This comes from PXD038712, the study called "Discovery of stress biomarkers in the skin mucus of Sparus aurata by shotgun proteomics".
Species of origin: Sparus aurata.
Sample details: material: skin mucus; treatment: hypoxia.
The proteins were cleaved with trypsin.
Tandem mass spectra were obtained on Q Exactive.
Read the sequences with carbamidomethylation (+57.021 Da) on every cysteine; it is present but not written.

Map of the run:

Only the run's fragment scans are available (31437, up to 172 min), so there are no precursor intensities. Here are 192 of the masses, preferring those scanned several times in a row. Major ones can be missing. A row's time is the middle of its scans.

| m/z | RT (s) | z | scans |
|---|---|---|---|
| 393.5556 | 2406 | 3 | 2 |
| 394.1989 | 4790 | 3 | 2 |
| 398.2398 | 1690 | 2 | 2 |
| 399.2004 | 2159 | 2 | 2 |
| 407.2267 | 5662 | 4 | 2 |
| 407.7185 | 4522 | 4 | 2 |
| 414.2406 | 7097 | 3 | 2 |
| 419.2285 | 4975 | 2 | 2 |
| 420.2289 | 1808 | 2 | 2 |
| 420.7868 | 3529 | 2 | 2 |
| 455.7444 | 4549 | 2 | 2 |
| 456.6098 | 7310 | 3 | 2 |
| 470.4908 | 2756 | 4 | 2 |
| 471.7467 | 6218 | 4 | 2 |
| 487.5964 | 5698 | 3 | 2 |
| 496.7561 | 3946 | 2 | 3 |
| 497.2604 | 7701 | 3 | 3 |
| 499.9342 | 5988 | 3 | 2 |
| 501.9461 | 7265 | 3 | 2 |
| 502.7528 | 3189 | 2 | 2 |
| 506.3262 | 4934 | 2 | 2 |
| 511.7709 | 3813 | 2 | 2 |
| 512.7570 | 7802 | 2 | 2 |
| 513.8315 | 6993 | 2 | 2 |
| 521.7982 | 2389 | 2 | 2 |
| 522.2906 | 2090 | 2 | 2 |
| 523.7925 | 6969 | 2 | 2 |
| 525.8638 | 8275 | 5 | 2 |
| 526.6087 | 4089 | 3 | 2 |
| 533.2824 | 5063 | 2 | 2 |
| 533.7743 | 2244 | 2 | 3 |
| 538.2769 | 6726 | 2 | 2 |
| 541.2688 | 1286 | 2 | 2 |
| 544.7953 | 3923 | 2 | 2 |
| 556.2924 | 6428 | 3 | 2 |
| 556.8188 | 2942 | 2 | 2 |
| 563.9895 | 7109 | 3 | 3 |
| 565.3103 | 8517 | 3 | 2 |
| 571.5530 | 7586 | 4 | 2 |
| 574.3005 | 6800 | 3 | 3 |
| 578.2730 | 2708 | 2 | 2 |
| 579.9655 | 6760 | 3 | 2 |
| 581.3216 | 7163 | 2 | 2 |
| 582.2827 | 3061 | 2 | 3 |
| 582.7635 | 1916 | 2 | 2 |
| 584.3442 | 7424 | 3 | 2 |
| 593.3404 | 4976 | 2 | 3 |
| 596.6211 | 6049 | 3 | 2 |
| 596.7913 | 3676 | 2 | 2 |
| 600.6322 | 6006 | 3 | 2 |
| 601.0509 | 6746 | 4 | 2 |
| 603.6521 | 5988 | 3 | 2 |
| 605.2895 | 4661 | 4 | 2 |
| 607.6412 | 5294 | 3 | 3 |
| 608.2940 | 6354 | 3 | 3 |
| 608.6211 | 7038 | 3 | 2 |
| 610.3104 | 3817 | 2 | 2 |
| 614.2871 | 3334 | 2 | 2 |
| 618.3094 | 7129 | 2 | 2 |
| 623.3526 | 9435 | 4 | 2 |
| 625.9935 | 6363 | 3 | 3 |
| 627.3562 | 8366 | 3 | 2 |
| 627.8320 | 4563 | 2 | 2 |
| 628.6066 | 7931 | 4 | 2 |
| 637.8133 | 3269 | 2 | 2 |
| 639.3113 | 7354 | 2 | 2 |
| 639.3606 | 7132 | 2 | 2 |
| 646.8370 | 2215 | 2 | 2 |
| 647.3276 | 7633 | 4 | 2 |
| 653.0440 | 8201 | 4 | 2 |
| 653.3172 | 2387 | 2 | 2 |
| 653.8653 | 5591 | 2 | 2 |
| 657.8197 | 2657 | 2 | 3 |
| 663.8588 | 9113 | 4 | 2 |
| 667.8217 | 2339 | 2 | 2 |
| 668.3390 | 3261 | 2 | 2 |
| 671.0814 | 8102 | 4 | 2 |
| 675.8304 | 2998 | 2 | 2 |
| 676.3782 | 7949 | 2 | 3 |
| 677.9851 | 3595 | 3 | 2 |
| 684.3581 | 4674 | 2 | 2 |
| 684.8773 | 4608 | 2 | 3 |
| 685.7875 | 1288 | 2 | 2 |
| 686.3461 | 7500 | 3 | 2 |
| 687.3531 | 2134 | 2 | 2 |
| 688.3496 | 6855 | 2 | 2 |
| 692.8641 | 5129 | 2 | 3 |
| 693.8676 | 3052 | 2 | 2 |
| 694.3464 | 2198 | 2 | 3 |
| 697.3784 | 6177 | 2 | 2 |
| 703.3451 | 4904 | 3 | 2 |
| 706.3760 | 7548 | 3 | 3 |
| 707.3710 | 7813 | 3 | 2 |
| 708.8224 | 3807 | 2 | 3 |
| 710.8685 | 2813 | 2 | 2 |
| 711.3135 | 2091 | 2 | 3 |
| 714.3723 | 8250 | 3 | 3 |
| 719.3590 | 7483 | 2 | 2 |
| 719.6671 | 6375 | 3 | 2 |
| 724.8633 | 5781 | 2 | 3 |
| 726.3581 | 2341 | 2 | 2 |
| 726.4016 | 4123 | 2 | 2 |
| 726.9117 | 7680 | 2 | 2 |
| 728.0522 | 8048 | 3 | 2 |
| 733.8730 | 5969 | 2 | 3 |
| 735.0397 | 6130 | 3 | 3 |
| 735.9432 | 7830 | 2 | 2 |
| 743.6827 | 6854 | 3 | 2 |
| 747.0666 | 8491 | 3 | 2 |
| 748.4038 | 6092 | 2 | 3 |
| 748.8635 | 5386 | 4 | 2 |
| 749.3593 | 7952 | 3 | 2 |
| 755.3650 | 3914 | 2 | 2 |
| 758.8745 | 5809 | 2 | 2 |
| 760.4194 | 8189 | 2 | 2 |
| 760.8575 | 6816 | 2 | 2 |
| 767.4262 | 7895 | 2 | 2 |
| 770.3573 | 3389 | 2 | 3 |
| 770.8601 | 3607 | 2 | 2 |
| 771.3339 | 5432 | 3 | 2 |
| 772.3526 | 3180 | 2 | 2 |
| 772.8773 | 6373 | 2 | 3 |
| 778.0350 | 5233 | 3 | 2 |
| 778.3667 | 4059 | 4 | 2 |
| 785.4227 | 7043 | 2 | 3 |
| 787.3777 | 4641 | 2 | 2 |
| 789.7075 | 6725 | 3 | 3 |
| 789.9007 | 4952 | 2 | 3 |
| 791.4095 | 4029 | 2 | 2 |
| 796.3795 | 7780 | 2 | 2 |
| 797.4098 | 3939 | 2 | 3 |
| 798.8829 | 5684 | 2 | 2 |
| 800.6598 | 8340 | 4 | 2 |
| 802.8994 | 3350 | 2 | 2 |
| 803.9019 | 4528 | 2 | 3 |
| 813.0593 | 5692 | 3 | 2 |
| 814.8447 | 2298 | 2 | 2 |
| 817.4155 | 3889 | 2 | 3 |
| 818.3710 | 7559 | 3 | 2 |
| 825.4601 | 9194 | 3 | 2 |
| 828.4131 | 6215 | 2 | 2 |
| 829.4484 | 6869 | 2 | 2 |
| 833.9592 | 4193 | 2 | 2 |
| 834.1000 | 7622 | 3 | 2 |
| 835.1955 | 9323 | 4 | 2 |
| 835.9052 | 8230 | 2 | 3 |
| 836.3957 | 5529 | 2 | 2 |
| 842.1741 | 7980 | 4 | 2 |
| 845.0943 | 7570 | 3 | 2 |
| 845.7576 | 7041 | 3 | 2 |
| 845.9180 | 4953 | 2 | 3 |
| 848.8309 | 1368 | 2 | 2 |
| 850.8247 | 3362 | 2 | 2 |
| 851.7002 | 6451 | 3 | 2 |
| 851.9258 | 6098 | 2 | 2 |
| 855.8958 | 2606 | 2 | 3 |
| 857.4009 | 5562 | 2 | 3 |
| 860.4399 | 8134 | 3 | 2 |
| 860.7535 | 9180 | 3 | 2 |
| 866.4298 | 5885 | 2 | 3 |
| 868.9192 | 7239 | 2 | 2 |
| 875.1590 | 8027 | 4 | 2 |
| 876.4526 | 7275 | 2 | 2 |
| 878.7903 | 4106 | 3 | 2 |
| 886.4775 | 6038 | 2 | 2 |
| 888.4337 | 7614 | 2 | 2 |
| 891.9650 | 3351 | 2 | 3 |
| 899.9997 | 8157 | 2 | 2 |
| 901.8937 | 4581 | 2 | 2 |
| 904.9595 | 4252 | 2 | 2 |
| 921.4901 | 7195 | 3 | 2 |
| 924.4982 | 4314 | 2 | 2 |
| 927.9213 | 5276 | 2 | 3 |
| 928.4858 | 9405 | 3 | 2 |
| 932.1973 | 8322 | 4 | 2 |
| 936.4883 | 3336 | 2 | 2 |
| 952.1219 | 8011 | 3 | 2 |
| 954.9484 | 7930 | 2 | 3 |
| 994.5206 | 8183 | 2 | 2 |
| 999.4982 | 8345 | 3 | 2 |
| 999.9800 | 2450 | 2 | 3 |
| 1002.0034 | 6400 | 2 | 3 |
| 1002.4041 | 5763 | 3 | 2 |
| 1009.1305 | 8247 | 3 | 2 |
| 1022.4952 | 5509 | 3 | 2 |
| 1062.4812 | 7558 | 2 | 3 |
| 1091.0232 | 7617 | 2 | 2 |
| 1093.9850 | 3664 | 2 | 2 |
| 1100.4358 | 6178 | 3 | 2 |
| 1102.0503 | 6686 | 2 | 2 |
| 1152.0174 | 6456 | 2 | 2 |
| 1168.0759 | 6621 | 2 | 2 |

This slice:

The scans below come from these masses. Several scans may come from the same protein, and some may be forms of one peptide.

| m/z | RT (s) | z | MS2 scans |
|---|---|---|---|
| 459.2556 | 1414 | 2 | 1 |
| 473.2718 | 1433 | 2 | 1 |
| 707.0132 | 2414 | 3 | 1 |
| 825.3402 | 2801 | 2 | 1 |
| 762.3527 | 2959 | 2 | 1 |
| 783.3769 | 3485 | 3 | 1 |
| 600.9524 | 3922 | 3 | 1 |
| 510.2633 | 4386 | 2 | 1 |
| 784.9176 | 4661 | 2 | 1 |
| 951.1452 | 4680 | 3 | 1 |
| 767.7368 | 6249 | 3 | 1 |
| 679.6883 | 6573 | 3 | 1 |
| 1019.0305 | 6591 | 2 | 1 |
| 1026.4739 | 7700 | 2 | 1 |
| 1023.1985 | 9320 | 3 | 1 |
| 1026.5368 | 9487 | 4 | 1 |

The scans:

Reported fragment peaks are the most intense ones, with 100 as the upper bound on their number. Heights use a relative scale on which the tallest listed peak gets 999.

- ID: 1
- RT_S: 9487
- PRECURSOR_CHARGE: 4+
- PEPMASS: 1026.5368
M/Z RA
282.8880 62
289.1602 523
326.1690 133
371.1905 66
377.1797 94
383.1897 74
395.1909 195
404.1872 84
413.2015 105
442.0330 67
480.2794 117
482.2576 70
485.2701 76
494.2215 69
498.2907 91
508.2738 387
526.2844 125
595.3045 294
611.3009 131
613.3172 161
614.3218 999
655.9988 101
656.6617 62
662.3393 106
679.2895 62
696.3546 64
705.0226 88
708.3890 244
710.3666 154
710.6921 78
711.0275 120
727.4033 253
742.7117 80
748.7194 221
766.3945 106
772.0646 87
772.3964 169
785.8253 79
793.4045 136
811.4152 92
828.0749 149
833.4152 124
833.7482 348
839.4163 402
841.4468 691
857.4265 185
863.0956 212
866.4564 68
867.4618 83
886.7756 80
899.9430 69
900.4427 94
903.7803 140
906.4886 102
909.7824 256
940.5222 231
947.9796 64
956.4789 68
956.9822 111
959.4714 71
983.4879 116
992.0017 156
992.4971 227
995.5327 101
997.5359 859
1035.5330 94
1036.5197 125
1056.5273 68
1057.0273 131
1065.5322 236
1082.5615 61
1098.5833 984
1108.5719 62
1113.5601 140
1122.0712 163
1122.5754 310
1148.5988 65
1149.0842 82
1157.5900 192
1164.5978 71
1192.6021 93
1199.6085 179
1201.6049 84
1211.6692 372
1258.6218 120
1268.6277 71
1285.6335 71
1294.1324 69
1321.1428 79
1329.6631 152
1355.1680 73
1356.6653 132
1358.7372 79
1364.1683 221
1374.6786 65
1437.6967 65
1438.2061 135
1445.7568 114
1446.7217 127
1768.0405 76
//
Match: QTHALGRPGEVEEVAHSIAFLASDAASFITGVNLPIDGGR
Posterior probability: 90%
Alternatives: none
Source protein: Zgc:101858 (zgc:101858, A0A671XMP5)
Assigned peaks: 289.1602 y3 | 326.1690 internal PID | 377.1797 internal AASF | 383.1897 internal PGEV | 404.1872 y4 | 614.3218 y6 | 710.6921 b20(3+) | 711.0275 b20(3+)+i | 727.4033 y7 | 772.0646 b22(3+) | 772.3964 b22(3+)+i | 839.4163 b24(3+) | 841.4468 y8 | 863.0956 b25(3+) | 886.7756 b26(3+) | 899.9430 b17(2+) | 900.4427 b17(2+)+i | 940.5222 y9 | 947.9796 b18-NH3(2+) | 956.4789 b18(2+) | 956.9822 b18(2+)+i | 983.4879 b19-NH3(2+) | 992.0017 b19(2+) | 992.4971 b19(2+)+i | 997.5359 y10 | 1056.5273 b20-H2O(2+) | 1057.0273 b20-NH3(2+) | 1065.5322 b20(2+) | 1098.5833 y11 | 1113.5601 b21-NH3(2+) | 1122.0712 b21(2+) | 1122.5754 b21(2+)+i | 1148.5988 b22-H2O(2+) | 1149.0842 b22-NH3(2+) | 1157.5900 b22(2+) | 1192.6021 b23-NH3(2+) | 1211.6692 y12 | 1258.6218 b24(2+) | 1285.6335 b25-NH3(2+) | 1294.1324 b25(2+) | 1321.1428 b26-NH3(2+) | 1329.6631 b26(2+) | 1358.7372 y13 | 1364.1683 b27-H2O(2+) | 1437.6967 b28-H2O(2+) | 1438.2061 b28-NH3(2+) | 1445.7568 y14 | 1446.7217 b28(2+)

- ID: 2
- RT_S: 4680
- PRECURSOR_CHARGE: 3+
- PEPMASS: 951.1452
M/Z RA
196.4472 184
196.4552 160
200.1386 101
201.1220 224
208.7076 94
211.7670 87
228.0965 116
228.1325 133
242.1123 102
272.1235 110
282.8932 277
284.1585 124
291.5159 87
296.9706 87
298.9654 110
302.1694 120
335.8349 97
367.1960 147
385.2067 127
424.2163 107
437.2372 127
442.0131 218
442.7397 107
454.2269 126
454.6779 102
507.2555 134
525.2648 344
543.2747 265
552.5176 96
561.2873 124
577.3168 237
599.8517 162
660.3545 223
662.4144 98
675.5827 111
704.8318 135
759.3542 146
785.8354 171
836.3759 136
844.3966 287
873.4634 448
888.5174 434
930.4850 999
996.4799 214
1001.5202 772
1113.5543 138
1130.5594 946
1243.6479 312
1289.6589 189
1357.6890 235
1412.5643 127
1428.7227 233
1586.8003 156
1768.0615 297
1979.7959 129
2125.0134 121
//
Match: SLTTSAVTTTSGSASAANIEAGPAQTTEVK
Posterior probability: 90%
Alternatives: none
Source protein: Paired amphipathic helix protein Sin3b (SIN3B, A0A671YQZ5)
Assigned peaks: 200.1386 internal NI-CO | 201.1220 b2 | 228.1325 internal NI | 284.1585 b3-H2O | 302.1694 b3 | 385.2067 b4-H2O | 437.2372 y8(2+) | 543.2747 b6-H2O | 561.2873 b6 | 577.3168 y5 | 660.3545 b7 | 873.4634 y8 | 930.4850 y9 | 1001.5202 y10 | 1130.5594 y11 | 1243.6479 y12 | 1357.6890 y13 | 1428.7227 y14 | 1586.8003 y16

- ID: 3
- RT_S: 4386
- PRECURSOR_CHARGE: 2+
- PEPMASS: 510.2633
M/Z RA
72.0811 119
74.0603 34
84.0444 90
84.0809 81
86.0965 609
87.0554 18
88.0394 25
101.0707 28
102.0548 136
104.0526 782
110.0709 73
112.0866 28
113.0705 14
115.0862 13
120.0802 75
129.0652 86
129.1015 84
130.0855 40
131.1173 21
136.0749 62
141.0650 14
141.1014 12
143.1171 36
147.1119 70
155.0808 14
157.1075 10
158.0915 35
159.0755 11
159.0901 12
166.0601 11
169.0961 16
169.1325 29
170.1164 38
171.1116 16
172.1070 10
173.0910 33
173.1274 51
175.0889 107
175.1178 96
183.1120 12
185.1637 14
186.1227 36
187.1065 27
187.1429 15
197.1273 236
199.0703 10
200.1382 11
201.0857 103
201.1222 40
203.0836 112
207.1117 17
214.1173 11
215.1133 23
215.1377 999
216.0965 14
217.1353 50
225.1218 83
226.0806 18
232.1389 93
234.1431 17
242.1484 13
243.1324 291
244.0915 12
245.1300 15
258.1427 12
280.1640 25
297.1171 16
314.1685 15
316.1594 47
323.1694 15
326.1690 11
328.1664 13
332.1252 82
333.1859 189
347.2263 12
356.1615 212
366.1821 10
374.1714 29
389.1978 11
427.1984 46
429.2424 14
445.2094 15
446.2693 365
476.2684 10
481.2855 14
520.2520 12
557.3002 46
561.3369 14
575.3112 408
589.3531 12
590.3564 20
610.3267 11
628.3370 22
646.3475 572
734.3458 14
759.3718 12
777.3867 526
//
Match: EIMAELTGR
Posterior probability: 99%
Alternatives: none
Source protein: Pyruvate dehydrogenase E1 component subunit alpha (pdha1a, A0A671TQF2)
Assigned peaks: 74.0603 immonium T | 84.0444 immonium E-H2O | 86.0965 immonium L/I | 102.0548 a1 | 104.0526 immonium M | 112.0866 immonium R-NH3 | 141.0650 internal TG-H2O | 157.1075 y1-H2O | 158.0915 y1-NH3 | 159.0755 internal TG | 173.0910 internal AE-CO | 175.0889 internal MA-CO | 175.1178 y1 | 201.0857 internal AE | 203.0836 internal MA | 215.1133 y2-NH3 | 215.1377 a2 | 217.1353 internal IM-CO | 225.1218 b2-H2O | 232.1389 y2 | 243.1324 b2 | 245.1300 internal IM | 314.1685 internal AEL | 316.1594 y3-NH3 | 332.1252 internal MAE | 333.1859 y3 | 356.1615 b3-H2O | 374.1714 b3 | 389.1978 y7(2+) | 427.1984 b4-H2O | 429.2424 y4-NH3 | 445.2094 b4 | 446.2693 y4 | 557.3002 y5-H2O | 575.3112 y5 | 628.3370 y6-H2O | 646.3475 y6 | 759.3718 y7-H2O | 777.3867 y7

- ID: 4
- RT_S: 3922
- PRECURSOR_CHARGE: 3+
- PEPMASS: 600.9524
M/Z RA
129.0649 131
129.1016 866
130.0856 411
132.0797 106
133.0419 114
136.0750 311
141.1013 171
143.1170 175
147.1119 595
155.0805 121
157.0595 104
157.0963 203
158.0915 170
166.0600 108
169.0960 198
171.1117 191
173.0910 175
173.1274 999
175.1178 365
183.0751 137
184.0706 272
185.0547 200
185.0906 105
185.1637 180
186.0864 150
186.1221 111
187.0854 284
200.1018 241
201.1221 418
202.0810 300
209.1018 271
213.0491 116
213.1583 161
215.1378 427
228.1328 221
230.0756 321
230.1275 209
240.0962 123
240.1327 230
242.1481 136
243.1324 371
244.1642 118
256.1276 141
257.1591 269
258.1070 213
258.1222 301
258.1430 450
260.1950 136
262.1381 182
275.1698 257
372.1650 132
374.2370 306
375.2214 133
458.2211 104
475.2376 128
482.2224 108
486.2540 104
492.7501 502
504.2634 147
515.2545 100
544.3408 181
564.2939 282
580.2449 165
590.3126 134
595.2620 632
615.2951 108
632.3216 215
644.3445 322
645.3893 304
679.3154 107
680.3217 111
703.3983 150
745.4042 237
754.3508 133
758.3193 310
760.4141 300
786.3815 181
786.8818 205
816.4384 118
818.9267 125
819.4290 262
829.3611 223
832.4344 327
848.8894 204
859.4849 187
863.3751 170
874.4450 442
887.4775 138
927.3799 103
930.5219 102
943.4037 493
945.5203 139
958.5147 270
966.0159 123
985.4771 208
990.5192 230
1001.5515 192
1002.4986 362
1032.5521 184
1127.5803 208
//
Match: NDGNCIHMVDTGIVQK
Posterior probability: 99%
Alternatives: none
Source protein: Rap1 GTPase-GDP dissociation stimulator 1 (RAP1GDS1, A0A671UIR1)
Assigned peaks: 129.1016 y1-H2O | 130.0856 y1-NH3 | 133.0419 immonium C(cam) | 147.1119 y1 | 202.0810 a2 | 213.0491 b2-NH3 | 230.0756 b2 | 244.1642 y4(2+) | 257.1591 y2-H2O | 258.1430 y2-NH3 | 275.1698 y2 | 374.2370 y3 | 544.3408 y5 | 564.2939 y10(2+) | 645.3893 y6 | 760.4141 y7 | 786.3815 y14(2+) | 786.8818 y14(2+)+i | 859.4849 y8 | 990.5192 y9 | 1127.5803 y10
Probable second peptide in the scan: SLQEIQELDK [z=2] - 201.1221 b2 | 262.1381 y2 | 375.2214 y3 | 458.2211 b4 | 504.2634 y4 | 632.3216 y5 | 745.4042 y6 | 874.4450 y7 | 1002.4986 y8

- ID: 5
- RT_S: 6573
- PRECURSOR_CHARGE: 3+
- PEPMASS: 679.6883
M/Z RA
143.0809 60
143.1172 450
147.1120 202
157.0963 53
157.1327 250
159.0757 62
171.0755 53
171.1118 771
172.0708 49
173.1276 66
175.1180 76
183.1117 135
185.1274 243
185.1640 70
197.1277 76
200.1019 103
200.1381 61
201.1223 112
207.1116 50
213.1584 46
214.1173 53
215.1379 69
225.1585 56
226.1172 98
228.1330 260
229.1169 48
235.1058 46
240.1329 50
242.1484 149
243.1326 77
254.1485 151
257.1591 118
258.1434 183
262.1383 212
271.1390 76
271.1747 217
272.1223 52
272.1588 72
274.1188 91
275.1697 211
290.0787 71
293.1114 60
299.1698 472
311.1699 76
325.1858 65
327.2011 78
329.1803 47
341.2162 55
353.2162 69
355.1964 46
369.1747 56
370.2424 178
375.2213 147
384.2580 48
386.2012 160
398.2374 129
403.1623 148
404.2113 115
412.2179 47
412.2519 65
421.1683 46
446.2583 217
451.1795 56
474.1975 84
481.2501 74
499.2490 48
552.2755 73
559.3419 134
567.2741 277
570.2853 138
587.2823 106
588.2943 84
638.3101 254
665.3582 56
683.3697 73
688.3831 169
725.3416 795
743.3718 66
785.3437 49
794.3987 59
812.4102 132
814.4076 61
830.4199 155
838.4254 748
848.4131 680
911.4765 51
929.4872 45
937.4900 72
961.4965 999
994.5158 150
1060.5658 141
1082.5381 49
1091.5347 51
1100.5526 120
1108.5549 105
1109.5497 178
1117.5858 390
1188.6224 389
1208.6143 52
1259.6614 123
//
Match: LASTGGTLEVNGVLSAYEQK
Posterior probability: 99%
Alternatives: none
Source protein: Saxitoxin and tetrodotoxin-binding protein 1-like (LOC115577674, A0A671UWA6)
Assigned peaks: 147.1120 y1 | 157.1327 a2 | 185.1274 b2 | 254.1485 b3-H2O | 257.1591 y2-H2O | 258.1434 y2-NH3 | 271.1390 internal VNG | 272.1588 b3 | 275.1697 y2 | 329.1803 internal GGTL | 355.1964 b4-H2O | 386.2012 y3-H2O | 404.2113 y3 | 412.2179 b5-H2O | 421.1683 internal YEQ | 451.1795 internal SAYE | 567.2741 y4 | 570.2853 b7-H2O | 588.2943 b7 | 638.3101 y5 | 683.3697 b8-H2O | 725.3416 y6 | 812.4102 b9-H2O | 830.4199 b9 | 838.4254 y7 | 911.4765 b10-H2O | 929.4872 b10 | 937.4900 y8 | 994.5158 y9 | 1082.5381 b12-H2O | 1091.5347 y10-NH3 | 1100.5526 b12 | 1108.5549 y10

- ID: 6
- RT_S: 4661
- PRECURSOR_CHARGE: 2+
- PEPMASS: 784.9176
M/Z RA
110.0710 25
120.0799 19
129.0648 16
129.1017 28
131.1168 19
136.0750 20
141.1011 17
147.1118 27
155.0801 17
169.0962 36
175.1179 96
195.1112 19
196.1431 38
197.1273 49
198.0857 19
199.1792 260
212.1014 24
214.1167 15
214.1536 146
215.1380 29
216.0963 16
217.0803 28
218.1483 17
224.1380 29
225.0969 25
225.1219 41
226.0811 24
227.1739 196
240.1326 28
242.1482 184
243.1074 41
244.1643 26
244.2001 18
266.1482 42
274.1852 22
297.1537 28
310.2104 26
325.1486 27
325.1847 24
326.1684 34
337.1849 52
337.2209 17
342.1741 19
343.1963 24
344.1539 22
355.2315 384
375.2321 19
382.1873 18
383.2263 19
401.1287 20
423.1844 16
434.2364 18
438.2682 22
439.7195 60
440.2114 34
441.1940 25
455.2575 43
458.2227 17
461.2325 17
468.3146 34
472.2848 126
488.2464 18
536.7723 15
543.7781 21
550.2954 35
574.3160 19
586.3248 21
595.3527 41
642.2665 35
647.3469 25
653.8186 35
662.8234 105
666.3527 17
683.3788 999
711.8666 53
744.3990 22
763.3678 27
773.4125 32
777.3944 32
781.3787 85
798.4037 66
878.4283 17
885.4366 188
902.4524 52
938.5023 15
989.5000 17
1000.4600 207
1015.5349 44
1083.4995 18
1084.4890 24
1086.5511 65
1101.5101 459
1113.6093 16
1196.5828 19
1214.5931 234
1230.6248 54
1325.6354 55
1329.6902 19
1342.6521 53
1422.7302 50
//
Match: LLQLTDSDPNPTVR
Posterior probability: 99%
Alternatives: none
Source protein: Hsp70-binding protein 1 (HSPBP1, A0A671VRU3)
Assigned peaks: 175.1179 y1 | 197.1273 internal LT-H2O | 199.1792 a2 | 212.1014 internal PN | 214.1536 internal LQ-CO | 215.1380 internal LT | 217.0803 internal TD | 227.1739 b2 | 242.1482 internal LQ | 274.1852 y2 | 325.1847 internal QLT-H2O | 337.2209 b3-H2O | 343.1963 internal QLT | 355.2315 b3 | 375.2321 y3 | 455.2575 y4-NH3 | 458.2227 internal QLTD | 468.3146 b4 | 472.2848 y4 | 586.3248 y5 | 662.8234 y12-H2O(2+) | 666.3527 y6-NH3 | 683.3788 y6 | 781.3787 y7-NH3 | 798.4037 y7 | 885.4366 y8 | 1000.4600 y9 | 1083.4995 y10-H2O | 1084.4890 y10-NH3 | 1101.5101 y10 | 1196.5828 y11-H2O | 1214.5931 y11 | 1325.6354 y12-NH3 | 1342.6521 y12

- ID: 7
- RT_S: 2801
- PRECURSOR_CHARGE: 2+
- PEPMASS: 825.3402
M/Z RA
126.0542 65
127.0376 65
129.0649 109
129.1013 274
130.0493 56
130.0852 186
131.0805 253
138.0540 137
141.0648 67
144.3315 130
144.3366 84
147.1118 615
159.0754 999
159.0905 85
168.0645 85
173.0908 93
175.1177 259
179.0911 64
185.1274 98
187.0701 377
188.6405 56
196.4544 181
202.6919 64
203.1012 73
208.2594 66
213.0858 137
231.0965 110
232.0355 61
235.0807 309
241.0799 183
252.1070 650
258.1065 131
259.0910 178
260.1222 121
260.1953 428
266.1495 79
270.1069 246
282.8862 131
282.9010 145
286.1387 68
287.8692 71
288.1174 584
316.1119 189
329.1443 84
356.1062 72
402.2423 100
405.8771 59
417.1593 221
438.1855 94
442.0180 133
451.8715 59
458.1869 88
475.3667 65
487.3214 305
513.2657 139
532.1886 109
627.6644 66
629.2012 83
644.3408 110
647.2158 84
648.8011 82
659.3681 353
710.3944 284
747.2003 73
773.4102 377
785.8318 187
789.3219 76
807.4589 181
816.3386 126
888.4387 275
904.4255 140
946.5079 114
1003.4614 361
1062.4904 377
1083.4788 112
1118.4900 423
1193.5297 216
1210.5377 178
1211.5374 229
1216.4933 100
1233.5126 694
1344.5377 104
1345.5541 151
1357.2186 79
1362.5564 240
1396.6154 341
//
Match: TGEEDDDDNGDNLLK
Posterior probability: 99%
Alternatives: none
Source protein: THO complex 1 (THOC1, A0A671Y1A4)
Assigned peaks: 129.1013 y1-H2O | 130.0852 y1-NH3 | 131.0805 a2 | 141.0648 b2-H2O | 147.1118 y1 | 159.0754 b2 | 187.0701 internal GE | 231.0965 internal EE-CO | 241.0799 internal EE-H2O | 259.0910 internal EE | 260.1222 a3 | 260.1953 y2 | 270.1069 b3-H2O | 288.1174 b3 | 316.1119 internal GEE | 417.1593 b4 | 487.3214 y4 | 532.1886 b5 | 629.2012 b6-H2O | 647.2158 b6 | 659.3681 y6 | 773.4102 y7 | 816.3386 p-H2O(2+) | 888.4387 y8 | 1003.4614 y9 | 1118.4900 y10 | 1216.4933 y11-NH3 | 1233.5126 y11 | 1344.5377 y12-H2O | 1362.5564 y12

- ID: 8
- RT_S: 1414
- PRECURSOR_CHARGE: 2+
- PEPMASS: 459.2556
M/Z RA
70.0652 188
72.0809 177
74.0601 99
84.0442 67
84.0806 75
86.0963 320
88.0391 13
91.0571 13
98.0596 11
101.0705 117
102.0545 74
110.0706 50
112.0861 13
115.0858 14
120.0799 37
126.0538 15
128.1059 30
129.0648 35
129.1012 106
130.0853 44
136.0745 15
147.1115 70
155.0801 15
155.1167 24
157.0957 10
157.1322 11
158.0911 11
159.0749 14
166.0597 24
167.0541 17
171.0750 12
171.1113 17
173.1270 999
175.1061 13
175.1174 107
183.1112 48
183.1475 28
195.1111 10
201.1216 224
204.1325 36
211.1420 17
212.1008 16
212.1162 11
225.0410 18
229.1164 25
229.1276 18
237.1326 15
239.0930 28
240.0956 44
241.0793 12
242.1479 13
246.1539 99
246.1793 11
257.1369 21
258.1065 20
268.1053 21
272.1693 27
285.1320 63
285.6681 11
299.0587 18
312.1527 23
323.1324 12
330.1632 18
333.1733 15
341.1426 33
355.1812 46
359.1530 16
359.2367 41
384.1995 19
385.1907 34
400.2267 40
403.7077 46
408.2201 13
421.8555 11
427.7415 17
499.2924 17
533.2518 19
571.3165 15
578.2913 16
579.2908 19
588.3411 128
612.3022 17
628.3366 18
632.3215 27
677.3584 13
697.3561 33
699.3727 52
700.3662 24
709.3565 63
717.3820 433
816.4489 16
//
Match: TVEQTIAR
Posterior probability: 99%
Alternatives: none
Source protein: Zgc:101858 (zgc:101858, A0A671XMP5)
Assigned peaks: 72.0809 immonium V | 74.0601 a1 | 84.0442 immonium E-H2O | 86.0963 immonium L/I | 101.0705 immonium Q | 102.0545 immonium E | 112.0861 immonium R-NH3 | 158.0911 y1-NH3 | 173.1270 a2 | 175.1174 y1 | 183.1112 b2-H2O | 201.1216 b2 | 229.1164 internal VE | 229.1276 y2-NH3 | 240.0956 internal EQ-H2O | 246.1539 y2 | 258.1065 internal EQ | 285.6681 y5-H2O(2+) | 312.1527 b3-H2O | 330.1632 b3 | 341.1426 internal EQT-H2O | 359.1530 internal EQT | 359.2367 y3 | 571.3165 y5-NH3 | 588.3411 y5 | 699.3727 y6-H2O | 717.3820 y6 | 816.4489 y7

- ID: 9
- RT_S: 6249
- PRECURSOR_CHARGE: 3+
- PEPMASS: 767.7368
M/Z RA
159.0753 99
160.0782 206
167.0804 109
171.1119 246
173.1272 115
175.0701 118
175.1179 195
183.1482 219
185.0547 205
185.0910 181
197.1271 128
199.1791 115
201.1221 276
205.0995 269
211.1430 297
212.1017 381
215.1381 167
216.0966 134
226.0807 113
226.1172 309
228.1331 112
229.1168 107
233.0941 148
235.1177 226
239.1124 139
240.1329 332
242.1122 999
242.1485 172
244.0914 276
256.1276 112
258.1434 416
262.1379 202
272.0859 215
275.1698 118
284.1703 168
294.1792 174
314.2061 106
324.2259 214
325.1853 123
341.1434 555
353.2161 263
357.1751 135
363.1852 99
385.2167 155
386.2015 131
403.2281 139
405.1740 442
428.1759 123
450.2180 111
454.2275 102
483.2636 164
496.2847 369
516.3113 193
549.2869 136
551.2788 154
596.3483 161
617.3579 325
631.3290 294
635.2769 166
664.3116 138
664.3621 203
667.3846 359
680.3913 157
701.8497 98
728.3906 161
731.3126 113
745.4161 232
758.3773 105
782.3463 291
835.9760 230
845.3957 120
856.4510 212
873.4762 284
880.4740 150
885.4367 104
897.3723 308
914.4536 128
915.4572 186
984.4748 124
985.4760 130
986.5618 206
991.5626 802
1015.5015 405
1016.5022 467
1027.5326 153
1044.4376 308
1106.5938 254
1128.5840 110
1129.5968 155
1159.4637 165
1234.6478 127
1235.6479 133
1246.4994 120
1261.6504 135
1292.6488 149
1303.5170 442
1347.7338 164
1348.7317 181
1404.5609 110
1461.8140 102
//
Match: DSSPNEPIILQDPQVALAQHK isolated at M+1
Posterior probability: 90%
Alternatives: none
Source protein: Ankyrin repeat and KH domain containing 1 (ANKHD1, A0A671UQ83)
Assigned peaks: 175.0701 a2 | 185.0547 b2-H2O | 272.0859 b3-H2O | 284.1703 y2 | 483.2636 y4 | 496.2847 y9(2+) | 596.3483 y5 | 667.3846 y6 | 835.9760 y15(2+) | 991.5626 y9 | 1106.5938 y10 | 1234.6478 y11 | 1235.6479 y11+i | 1347.7338 y12 | 1348.7317 y12+i

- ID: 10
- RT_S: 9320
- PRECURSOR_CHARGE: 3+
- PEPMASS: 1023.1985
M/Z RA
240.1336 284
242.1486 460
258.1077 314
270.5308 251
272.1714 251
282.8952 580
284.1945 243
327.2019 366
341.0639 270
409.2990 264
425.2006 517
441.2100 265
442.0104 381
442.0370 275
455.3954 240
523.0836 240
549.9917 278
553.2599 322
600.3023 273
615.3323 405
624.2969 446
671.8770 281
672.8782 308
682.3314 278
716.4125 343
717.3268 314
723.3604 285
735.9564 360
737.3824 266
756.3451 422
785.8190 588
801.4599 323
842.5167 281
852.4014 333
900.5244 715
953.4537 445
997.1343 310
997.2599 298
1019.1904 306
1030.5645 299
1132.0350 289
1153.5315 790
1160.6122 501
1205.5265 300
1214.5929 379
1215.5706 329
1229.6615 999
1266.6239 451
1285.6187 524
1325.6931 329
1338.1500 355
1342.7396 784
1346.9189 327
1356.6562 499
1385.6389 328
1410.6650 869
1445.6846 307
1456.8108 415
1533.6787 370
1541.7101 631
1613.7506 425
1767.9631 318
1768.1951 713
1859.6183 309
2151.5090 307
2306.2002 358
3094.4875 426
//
Match: FGRLDVLVNSAGILAMGSIEATDLAQYDK
Posterior probability: 99%
Alternatives: none
Source protein: Zgc:101858 (zgc:101858, A0A671XMP5)
Assigned peaks: 242.1486 internal AGI | 284.1945 internal GIL | 327.2019 internal LVN | 425.2006 y3 | 553.2599 y4 | 615.3323 b12(2+) | 624.2969 y5 | 671.8770 b13(2+) | 737.3824 y6 | 801.4599 b7 | 852.4014 y7 | 900.5244 b8 | 953.4537 y8 | 1153.5315 y10 | 1229.6615 b12 | 1266.6239 y11 | 1342.7396 b13 | 1410.6650 y13 | 1541.7101 y14

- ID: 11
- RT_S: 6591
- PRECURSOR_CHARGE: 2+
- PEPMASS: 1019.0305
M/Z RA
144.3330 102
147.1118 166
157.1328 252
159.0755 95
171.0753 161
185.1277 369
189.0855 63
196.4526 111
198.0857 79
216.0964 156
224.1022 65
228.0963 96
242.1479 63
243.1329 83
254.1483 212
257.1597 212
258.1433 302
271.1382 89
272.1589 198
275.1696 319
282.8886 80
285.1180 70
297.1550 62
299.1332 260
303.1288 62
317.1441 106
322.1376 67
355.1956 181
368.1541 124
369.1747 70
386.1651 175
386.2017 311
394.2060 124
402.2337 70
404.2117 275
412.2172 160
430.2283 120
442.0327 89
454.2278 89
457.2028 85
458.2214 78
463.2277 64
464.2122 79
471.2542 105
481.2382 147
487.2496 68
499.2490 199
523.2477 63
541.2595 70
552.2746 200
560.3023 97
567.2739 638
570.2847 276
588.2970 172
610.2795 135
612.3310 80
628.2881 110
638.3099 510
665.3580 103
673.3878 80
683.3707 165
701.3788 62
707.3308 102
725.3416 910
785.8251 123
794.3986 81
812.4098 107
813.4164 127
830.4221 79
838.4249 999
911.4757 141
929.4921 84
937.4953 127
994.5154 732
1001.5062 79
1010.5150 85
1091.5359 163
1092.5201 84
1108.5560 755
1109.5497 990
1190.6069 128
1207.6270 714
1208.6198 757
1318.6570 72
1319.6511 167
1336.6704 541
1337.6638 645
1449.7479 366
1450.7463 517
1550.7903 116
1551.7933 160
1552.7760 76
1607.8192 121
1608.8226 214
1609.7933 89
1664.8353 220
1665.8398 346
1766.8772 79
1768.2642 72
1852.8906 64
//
Same neutral mass as scan 5, in a different charge state and at about the same time. Recurring here: scan 5's y3, y4, y5, y6, y7, y8, y9 and y10.
Match: LASTGGTLEVNGVLSAYEQK
Posterior probability: 99%
Alternatives: none
Source protein: Saxitoxin and tetrodotoxin-binding protein 1-like (LOC115577674, A0A671UWA6)
Assigned peaks: 147.1118 y1 | 157.1328 a2 | 159.0755 internal AS | 171.0753 internal ST-H2O | 185.1277 b2 | 189.0855 internal ST | 198.0857 internal TGG-H2O | 216.0964 internal TGG | 243.1329 internal LE | 254.1483 b3-H2O | 257.1597 y2-H2O | 258.1433 y2-NH3 | 271.1382 internal VNG | 272.1589 b3 | 275.1696 y2 | 303.1288 internal STGG | 317.1441 internal ASTG | 322.1376 internal SAY | 355.1956 b4-H2O | 386.2017 y3-H2O | 402.2337 a5 | 404.2117 y3 | 412.2172 b5-H2O | 430.2283 b5 | 487.2496 b6 | 560.3023 a7 | 567.2739 y4 | 570.2847 b7-H2O | 588.2970 b7 | 638.3099 y5 | 673.3878 a8 | 683.3707 b8-H2O | 701.3788 b8 | 707.3308 y6-H2O | 725.3416 y6 | 812.4098 b9-H2O | 830.4221 b9 | 838.4249 y7 | 911.4757 b10-H2O | 929.4921 b10 | 937.4953 y8 | 994.5154 y9 | 1010.5150 p-NH3(2+) | 1091.5359 y10-NH3 | 1108.5560 y10 | 1109.5497 y10+i | 1190.6069 y11-NH3 | 1207.6270 y11 | 1208.6198 y11+i | 1318.6570 y12-H2O | 1319.6511 y12-NH3 | 1336.6704 y12 | 1337.6638 y12+i | 1449.7479 y13 | 1450.7463 y13+i | 1550.7903 y14 | 1551.7933 y14+i | 1607.8192 y15 | 1608.8226 y15+i | 1664.8353 y16 | 1665.8398 y16+i

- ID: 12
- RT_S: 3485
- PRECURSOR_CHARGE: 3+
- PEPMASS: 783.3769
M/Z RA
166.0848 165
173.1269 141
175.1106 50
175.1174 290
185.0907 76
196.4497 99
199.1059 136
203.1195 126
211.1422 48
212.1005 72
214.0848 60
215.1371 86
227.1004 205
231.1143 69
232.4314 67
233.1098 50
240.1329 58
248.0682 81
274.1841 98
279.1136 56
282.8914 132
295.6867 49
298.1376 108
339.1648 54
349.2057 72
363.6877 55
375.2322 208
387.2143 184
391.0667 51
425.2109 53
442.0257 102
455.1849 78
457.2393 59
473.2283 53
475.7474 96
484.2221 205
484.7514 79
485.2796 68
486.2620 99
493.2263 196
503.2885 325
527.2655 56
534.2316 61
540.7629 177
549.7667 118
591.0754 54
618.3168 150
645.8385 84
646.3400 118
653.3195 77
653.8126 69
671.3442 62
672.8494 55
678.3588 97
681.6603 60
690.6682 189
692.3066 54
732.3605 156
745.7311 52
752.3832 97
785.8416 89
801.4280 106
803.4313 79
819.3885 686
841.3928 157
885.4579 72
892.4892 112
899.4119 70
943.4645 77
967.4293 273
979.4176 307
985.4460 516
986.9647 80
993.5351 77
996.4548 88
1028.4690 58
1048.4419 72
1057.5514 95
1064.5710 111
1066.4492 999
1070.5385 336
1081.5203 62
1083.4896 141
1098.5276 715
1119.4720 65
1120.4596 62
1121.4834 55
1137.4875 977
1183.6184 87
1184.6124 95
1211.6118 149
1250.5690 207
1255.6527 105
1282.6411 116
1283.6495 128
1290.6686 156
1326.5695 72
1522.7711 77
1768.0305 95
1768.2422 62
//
Match: MVRPNQDGSLIASCSNDQTVR
Posterior probability: 99%
Alternatives: none
Source protein: a variant or close relative of Lissencephaly-1 homolog (pafah1b1, A0A671X6F5)
Assigned peaks: 175.1174 y1 | 203.1195 a2 | 212.1005 internal PN | 231.1143 b2 | 248.0682 internal SC | 274.1841 y2 | 363.6877 b6(2+) | 375.2322 y3 | 387.2143 b3 | 455.1849 internal PNQD | 484.2221 b9-H2O(2+) | 485.2796 y4-H2O | 486.2620 y4-NH3 | 493.2263 b9(2+) | 503.2885 y4 | 540.7629 b10-H2O(2+) | 549.7667 b10(2+) | 618.3168 y5 | 732.3605 y6 | 819.3885 y7 | 841.3928 b7 | 967.4293 b9-H2O | 979.4176 y8 | 985.4460 b9 | 1048.4419 y9-H2O | 1066.4492 y9 | 1070.5385 a10 | 1098.5276 b10 | 1119.4720 y10-H2O | 1120.4596 y10-NH3 | 1137.4875 y10 | 1183.6184 a11 | 1184.6124 a11+i | 1211.6118 b11 | 1250.5690 y11 | 1282.6411 b12 | 1283.6495 b12+i

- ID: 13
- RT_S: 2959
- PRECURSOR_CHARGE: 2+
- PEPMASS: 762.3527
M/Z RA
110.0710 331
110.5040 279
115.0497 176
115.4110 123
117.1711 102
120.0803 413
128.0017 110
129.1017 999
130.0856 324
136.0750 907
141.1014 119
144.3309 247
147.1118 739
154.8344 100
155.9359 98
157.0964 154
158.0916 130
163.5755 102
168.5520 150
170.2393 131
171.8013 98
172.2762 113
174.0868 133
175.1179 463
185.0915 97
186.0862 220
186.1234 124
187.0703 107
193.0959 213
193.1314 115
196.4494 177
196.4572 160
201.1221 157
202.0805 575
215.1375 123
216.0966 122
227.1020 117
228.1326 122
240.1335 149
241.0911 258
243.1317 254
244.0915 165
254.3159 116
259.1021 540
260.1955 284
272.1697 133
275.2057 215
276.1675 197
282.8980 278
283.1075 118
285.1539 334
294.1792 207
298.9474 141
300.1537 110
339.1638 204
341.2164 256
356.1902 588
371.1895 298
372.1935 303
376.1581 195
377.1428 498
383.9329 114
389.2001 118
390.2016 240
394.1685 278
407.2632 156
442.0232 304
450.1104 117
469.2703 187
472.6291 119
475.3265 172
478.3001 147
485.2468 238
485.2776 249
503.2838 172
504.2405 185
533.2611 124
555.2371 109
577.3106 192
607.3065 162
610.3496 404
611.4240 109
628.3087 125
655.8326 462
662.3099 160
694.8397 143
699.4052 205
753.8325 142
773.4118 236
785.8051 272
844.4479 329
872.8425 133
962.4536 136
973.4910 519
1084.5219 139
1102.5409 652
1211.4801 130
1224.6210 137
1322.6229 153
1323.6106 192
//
Match: SNGYEEAYSTFKK
Posterior probability: 99%
Alternatives: none
Source protein: Lissencephaly-1 homolog (pafah1b1, A0A671X6F5)
Assigned peaks: 120.0803 immonium F | 129.1017 y1-H2O | 130.0856 y1-NH3 | 136.0750 immonium Y | 147.1118 y1 | 174.0868 a2 | 202.0805 b2 | 241.0911 b3-H2O | 259.1021 b3 | 275.2057 y2 | 610.3496 y5 | 753.8325 p-NH3(2+) | 773.4118 y6 | 844.4479 y7 | 973.4910 y8 | 1084.5219 y9-H2O | 1102.5409 y9 | 1322.6229 y11

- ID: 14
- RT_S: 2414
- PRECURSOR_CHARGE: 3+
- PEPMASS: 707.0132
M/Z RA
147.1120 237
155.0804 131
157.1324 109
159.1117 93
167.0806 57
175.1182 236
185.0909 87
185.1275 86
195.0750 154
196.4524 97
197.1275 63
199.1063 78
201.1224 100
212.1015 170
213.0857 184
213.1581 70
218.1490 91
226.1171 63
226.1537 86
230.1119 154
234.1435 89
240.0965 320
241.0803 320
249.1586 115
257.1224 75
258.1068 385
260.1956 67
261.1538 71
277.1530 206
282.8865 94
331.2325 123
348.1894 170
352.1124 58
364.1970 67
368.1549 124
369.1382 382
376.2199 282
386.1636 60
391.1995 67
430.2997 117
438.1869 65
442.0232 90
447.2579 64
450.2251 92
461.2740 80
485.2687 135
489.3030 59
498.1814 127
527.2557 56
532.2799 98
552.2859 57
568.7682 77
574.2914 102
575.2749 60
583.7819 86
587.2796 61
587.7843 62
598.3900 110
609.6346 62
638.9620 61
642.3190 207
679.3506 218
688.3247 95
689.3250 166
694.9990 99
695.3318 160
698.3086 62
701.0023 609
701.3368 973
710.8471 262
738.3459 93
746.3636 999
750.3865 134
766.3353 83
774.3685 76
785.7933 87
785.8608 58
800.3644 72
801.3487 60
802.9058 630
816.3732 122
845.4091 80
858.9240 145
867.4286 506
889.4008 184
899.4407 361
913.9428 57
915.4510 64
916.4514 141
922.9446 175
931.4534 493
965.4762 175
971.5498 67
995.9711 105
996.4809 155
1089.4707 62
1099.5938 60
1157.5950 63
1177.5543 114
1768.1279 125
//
Match: QEQEIASRPDNTAFTQQR
Posterior probability: 99%
Alternatives: none
Source protein: Cell cycle control protein (TMEM30B, A0A671V5F8)
Assigned peaks: 157.1324 internal IA-CO | 175.1182 y1 | 185.0909 internal PD-CO | 185.1275 internal IA | 213.0857 internal PD | 230.1119 a2 | 240.0965 b2-H2O | 241.0803 b2-NH3 | 257.1224 internal QQ | 258.1068 b2 | 368.1549 b3-H2O | 369.1382 b3-NH3 | 386.1636 b3 | 498.1814 b4-NH3 | 532.2799 y4 | 568.7682 b10-H2O(2+) | 679.3506 y5 | 701.0023 p-H2O(3+) | 701.3368 p-NH3(3+) | 710.8471 y12(2+) | 746.3636 y13(2+) | 750.3865 y6 | 785.8608 b14-NH3(2+) | 802.9058 y14(2+) | 867.4286 y15(2+) | 922.9446 y16-NH3(2+) | 931.4534 y16(2+) | 965.4762 y8 | 995.9711 y17(2+) | 996.4809 y17(2+)+i | 1177.5543 y10

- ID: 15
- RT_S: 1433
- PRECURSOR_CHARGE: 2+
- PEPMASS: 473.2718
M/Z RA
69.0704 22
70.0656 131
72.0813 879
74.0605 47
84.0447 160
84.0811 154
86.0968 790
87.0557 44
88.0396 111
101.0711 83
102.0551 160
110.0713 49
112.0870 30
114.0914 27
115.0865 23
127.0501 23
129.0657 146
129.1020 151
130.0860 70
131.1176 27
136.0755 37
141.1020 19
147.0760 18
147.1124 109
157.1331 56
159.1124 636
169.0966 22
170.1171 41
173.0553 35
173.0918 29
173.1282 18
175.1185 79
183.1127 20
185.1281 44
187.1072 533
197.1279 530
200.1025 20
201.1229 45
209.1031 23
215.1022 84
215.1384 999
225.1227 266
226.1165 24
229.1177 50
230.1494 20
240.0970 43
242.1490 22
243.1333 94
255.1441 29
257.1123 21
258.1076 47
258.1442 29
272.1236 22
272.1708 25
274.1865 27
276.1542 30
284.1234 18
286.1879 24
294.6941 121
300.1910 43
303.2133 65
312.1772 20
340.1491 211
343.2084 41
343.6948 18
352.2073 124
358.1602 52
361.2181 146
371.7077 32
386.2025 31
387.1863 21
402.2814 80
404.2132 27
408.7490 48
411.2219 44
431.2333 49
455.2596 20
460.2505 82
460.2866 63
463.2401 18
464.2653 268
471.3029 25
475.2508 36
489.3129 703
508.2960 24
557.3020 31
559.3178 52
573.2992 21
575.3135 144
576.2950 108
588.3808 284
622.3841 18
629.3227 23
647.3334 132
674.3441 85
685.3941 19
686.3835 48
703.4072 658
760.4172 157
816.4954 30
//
Match: EIDVSVRK
Posterior probability: 99%
Alternatives: none
Source protein: Pyruvate dehydrogenase E1 component subunit alpha (pdha1a, A0A671TQF2)
Assigned peaks: 72.0813 immonium V | 84.0447 immonium E-H2O | 84.0811 immonium K-NH3 | 86.0968 immonium L/I | 88.0396 immonium D | 102.0551 a1 | 112.0870 immonium R-NH3 | 129.1020 y1-H2O | 130.0860 y1-NH3 | 147.1124 y1 | 159.1124 internal VS-CO | 169.0966 internal VS-H2O | 187.1072 internal VS | 201.1229 internal ID-CO | 215.1022 internal DV | 215.1384 a2 | 225.1227 b2-H2O | 229.1177 internal ID | 243.1333 b2 | 286.1879 y2-NH3 | 294.6941 y5(2+) | 303.2133 y2 | 340.1491 b3-H2O | 343.2084 internal SVR | 343.6948 y6-NH3(2+) | 352.2073 y6(2+) | 358.1602 b3 | 402.2814 y3 | 408.7490 y7(2+) | 464.2653 p-H2O(2+) | 471.3029 y4-H2O | 489.3129 y4 | 588.3808 y5 | 685.3941 y6-H2O | 686.3835 y6-NH3 | 703.4072 y6 | 816.4954 y7
Probable second peptide in the scan: GDVDVSTPR [z=2] - 173.0553 b2 | 175.1185 y1 | 272.1236 b3 | 272.1708 y2 | 460.2505 y4 | 559.3178 y5 | 674.3441 y6

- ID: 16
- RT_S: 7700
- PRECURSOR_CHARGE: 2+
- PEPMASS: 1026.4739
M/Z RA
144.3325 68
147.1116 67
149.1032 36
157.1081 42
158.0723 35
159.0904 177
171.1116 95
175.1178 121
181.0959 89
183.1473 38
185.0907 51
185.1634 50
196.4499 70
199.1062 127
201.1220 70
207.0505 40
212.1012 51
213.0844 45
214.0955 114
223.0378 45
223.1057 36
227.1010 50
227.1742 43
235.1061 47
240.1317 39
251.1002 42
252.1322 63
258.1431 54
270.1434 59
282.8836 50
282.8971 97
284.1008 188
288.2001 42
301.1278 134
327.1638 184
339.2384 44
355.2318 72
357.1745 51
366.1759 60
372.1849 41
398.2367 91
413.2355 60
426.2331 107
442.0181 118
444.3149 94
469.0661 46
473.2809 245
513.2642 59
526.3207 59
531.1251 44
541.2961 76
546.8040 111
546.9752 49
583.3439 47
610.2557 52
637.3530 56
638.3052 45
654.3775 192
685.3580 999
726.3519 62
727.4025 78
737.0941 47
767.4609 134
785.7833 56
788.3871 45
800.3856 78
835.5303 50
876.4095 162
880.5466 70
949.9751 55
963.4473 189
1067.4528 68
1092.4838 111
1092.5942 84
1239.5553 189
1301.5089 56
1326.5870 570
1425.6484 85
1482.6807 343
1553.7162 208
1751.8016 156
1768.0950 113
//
Match: WNPTAGVSFEYDPDNALR
Posterior probability: 99%
Alternatives: none
Source protein: DNA-directed RNA polymerase II subunit RPB3 (POLR2C, A0A671WLV4)
Assigned peaks: 157.1081 y1-H2O | 159.0904 immonium W | 171.1116 internal PT-CO | 175.1178 y1 | 181.0959 internal PT-H2O | 185.0907 internal DP-CO | 199.1062 internal PT | 212.1012 internal NP | 213.0844 internal DP | 235.1061 internal SF | 252.1322 internal PTA-H2O | 270.1434 internal PTA | 284.1008 b2-NH3 | 288.2001 y2 | 301.1278 b2 | 327.1638 internal PTAG | 426.2331 internal PTAGV | 473.2809 y4 | 513.2642 internal PTAGVS | 610.2557 b6-NH3 | 685.3580 y6 | 726.3519 b7 | 800.3856 y7 | 876.4095 y16(2+) | 963.4473 y8 | 1092.4838 y9 | 1239.5553 y10 | 1326.5870 y11 | 1425.6484 y12 | 1482.6807 y13 | 1553.7162 y14 | 1751.8016 y16

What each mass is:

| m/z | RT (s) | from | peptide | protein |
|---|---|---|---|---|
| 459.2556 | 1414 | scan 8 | TVEQTIAR | Zgc:101858 (A0A671XMP5) |
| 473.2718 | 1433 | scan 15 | EIDVSVRK | pdha1a |
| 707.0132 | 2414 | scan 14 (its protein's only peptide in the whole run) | QEQEIASRPDNTAFTQQR | TMEM30B (rests on one peptide) |
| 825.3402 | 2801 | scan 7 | TGEEDDDDNGDNLLK | THOC1 |
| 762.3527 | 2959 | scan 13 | SNGYEEAYSTFKK | pafah1b1 |
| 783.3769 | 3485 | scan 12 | MVRPNQDGSLIASCSNDQTVR | a variant or close relative of pafah1b1 |
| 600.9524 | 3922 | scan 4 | NDGNCIHMVDTGIVQK | RAP1GDS1 |
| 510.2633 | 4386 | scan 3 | EIMAELTGR | pdha1a |
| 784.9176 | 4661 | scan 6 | LLQLTDSDPNPTVR | HSPBP1 |
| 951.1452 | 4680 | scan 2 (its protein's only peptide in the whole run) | SLTTSAVTTTSGSASAANIEAGPAQTTEVK | SIN3B (rests on one peptide) |
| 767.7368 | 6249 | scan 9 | DSSPNEPIILQDPQVALAQHK isolated at M+1 | ANKHD1 |
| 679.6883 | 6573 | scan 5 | LASTGGTLEVNGVLSAYEQK | Saxitoxin and tetrodotoxin-binding protein 1-like (A0A671UWA6) |
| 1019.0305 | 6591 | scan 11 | LASTGGTLEVNGVLSAYEQK | Saxitoxin and tetrodotoxin-binding protein 1-like (A0A671UWA6) |
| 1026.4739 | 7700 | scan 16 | WNPTAGVSFEYDPDNALR | POLR2C |
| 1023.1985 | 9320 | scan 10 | FGRLDVLVNSAGILAMGSIEATDLAQYDK | Zgc:101858 (A0A671XMP5) |
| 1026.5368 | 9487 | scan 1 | QTHALGRPGEVEEVAHSIAFLASDAASFITGVNLPIDGGR | Zgc:101858 (A0A671XMP5) |

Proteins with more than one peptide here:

- Scans 1, 8 and 10: 3 peptides of Zgc:101858 (zgc:101858, A0A671XMP5). These scans cover residues 111-147 and 249-288 of its 294 residues.
- Scans 3 and 15: 2 peptides of Pyruvate dehydrogenase E1 component subunit alpha (pdha1a, A0A671TQF2). These scans cover residues 146-154 and 350-357 of its 403 residues.
- Scans 12 and 13: 2 peptides of Lissencephaly-1 homolog (pafah1b1, A0A671X6F5) or of its close relatives.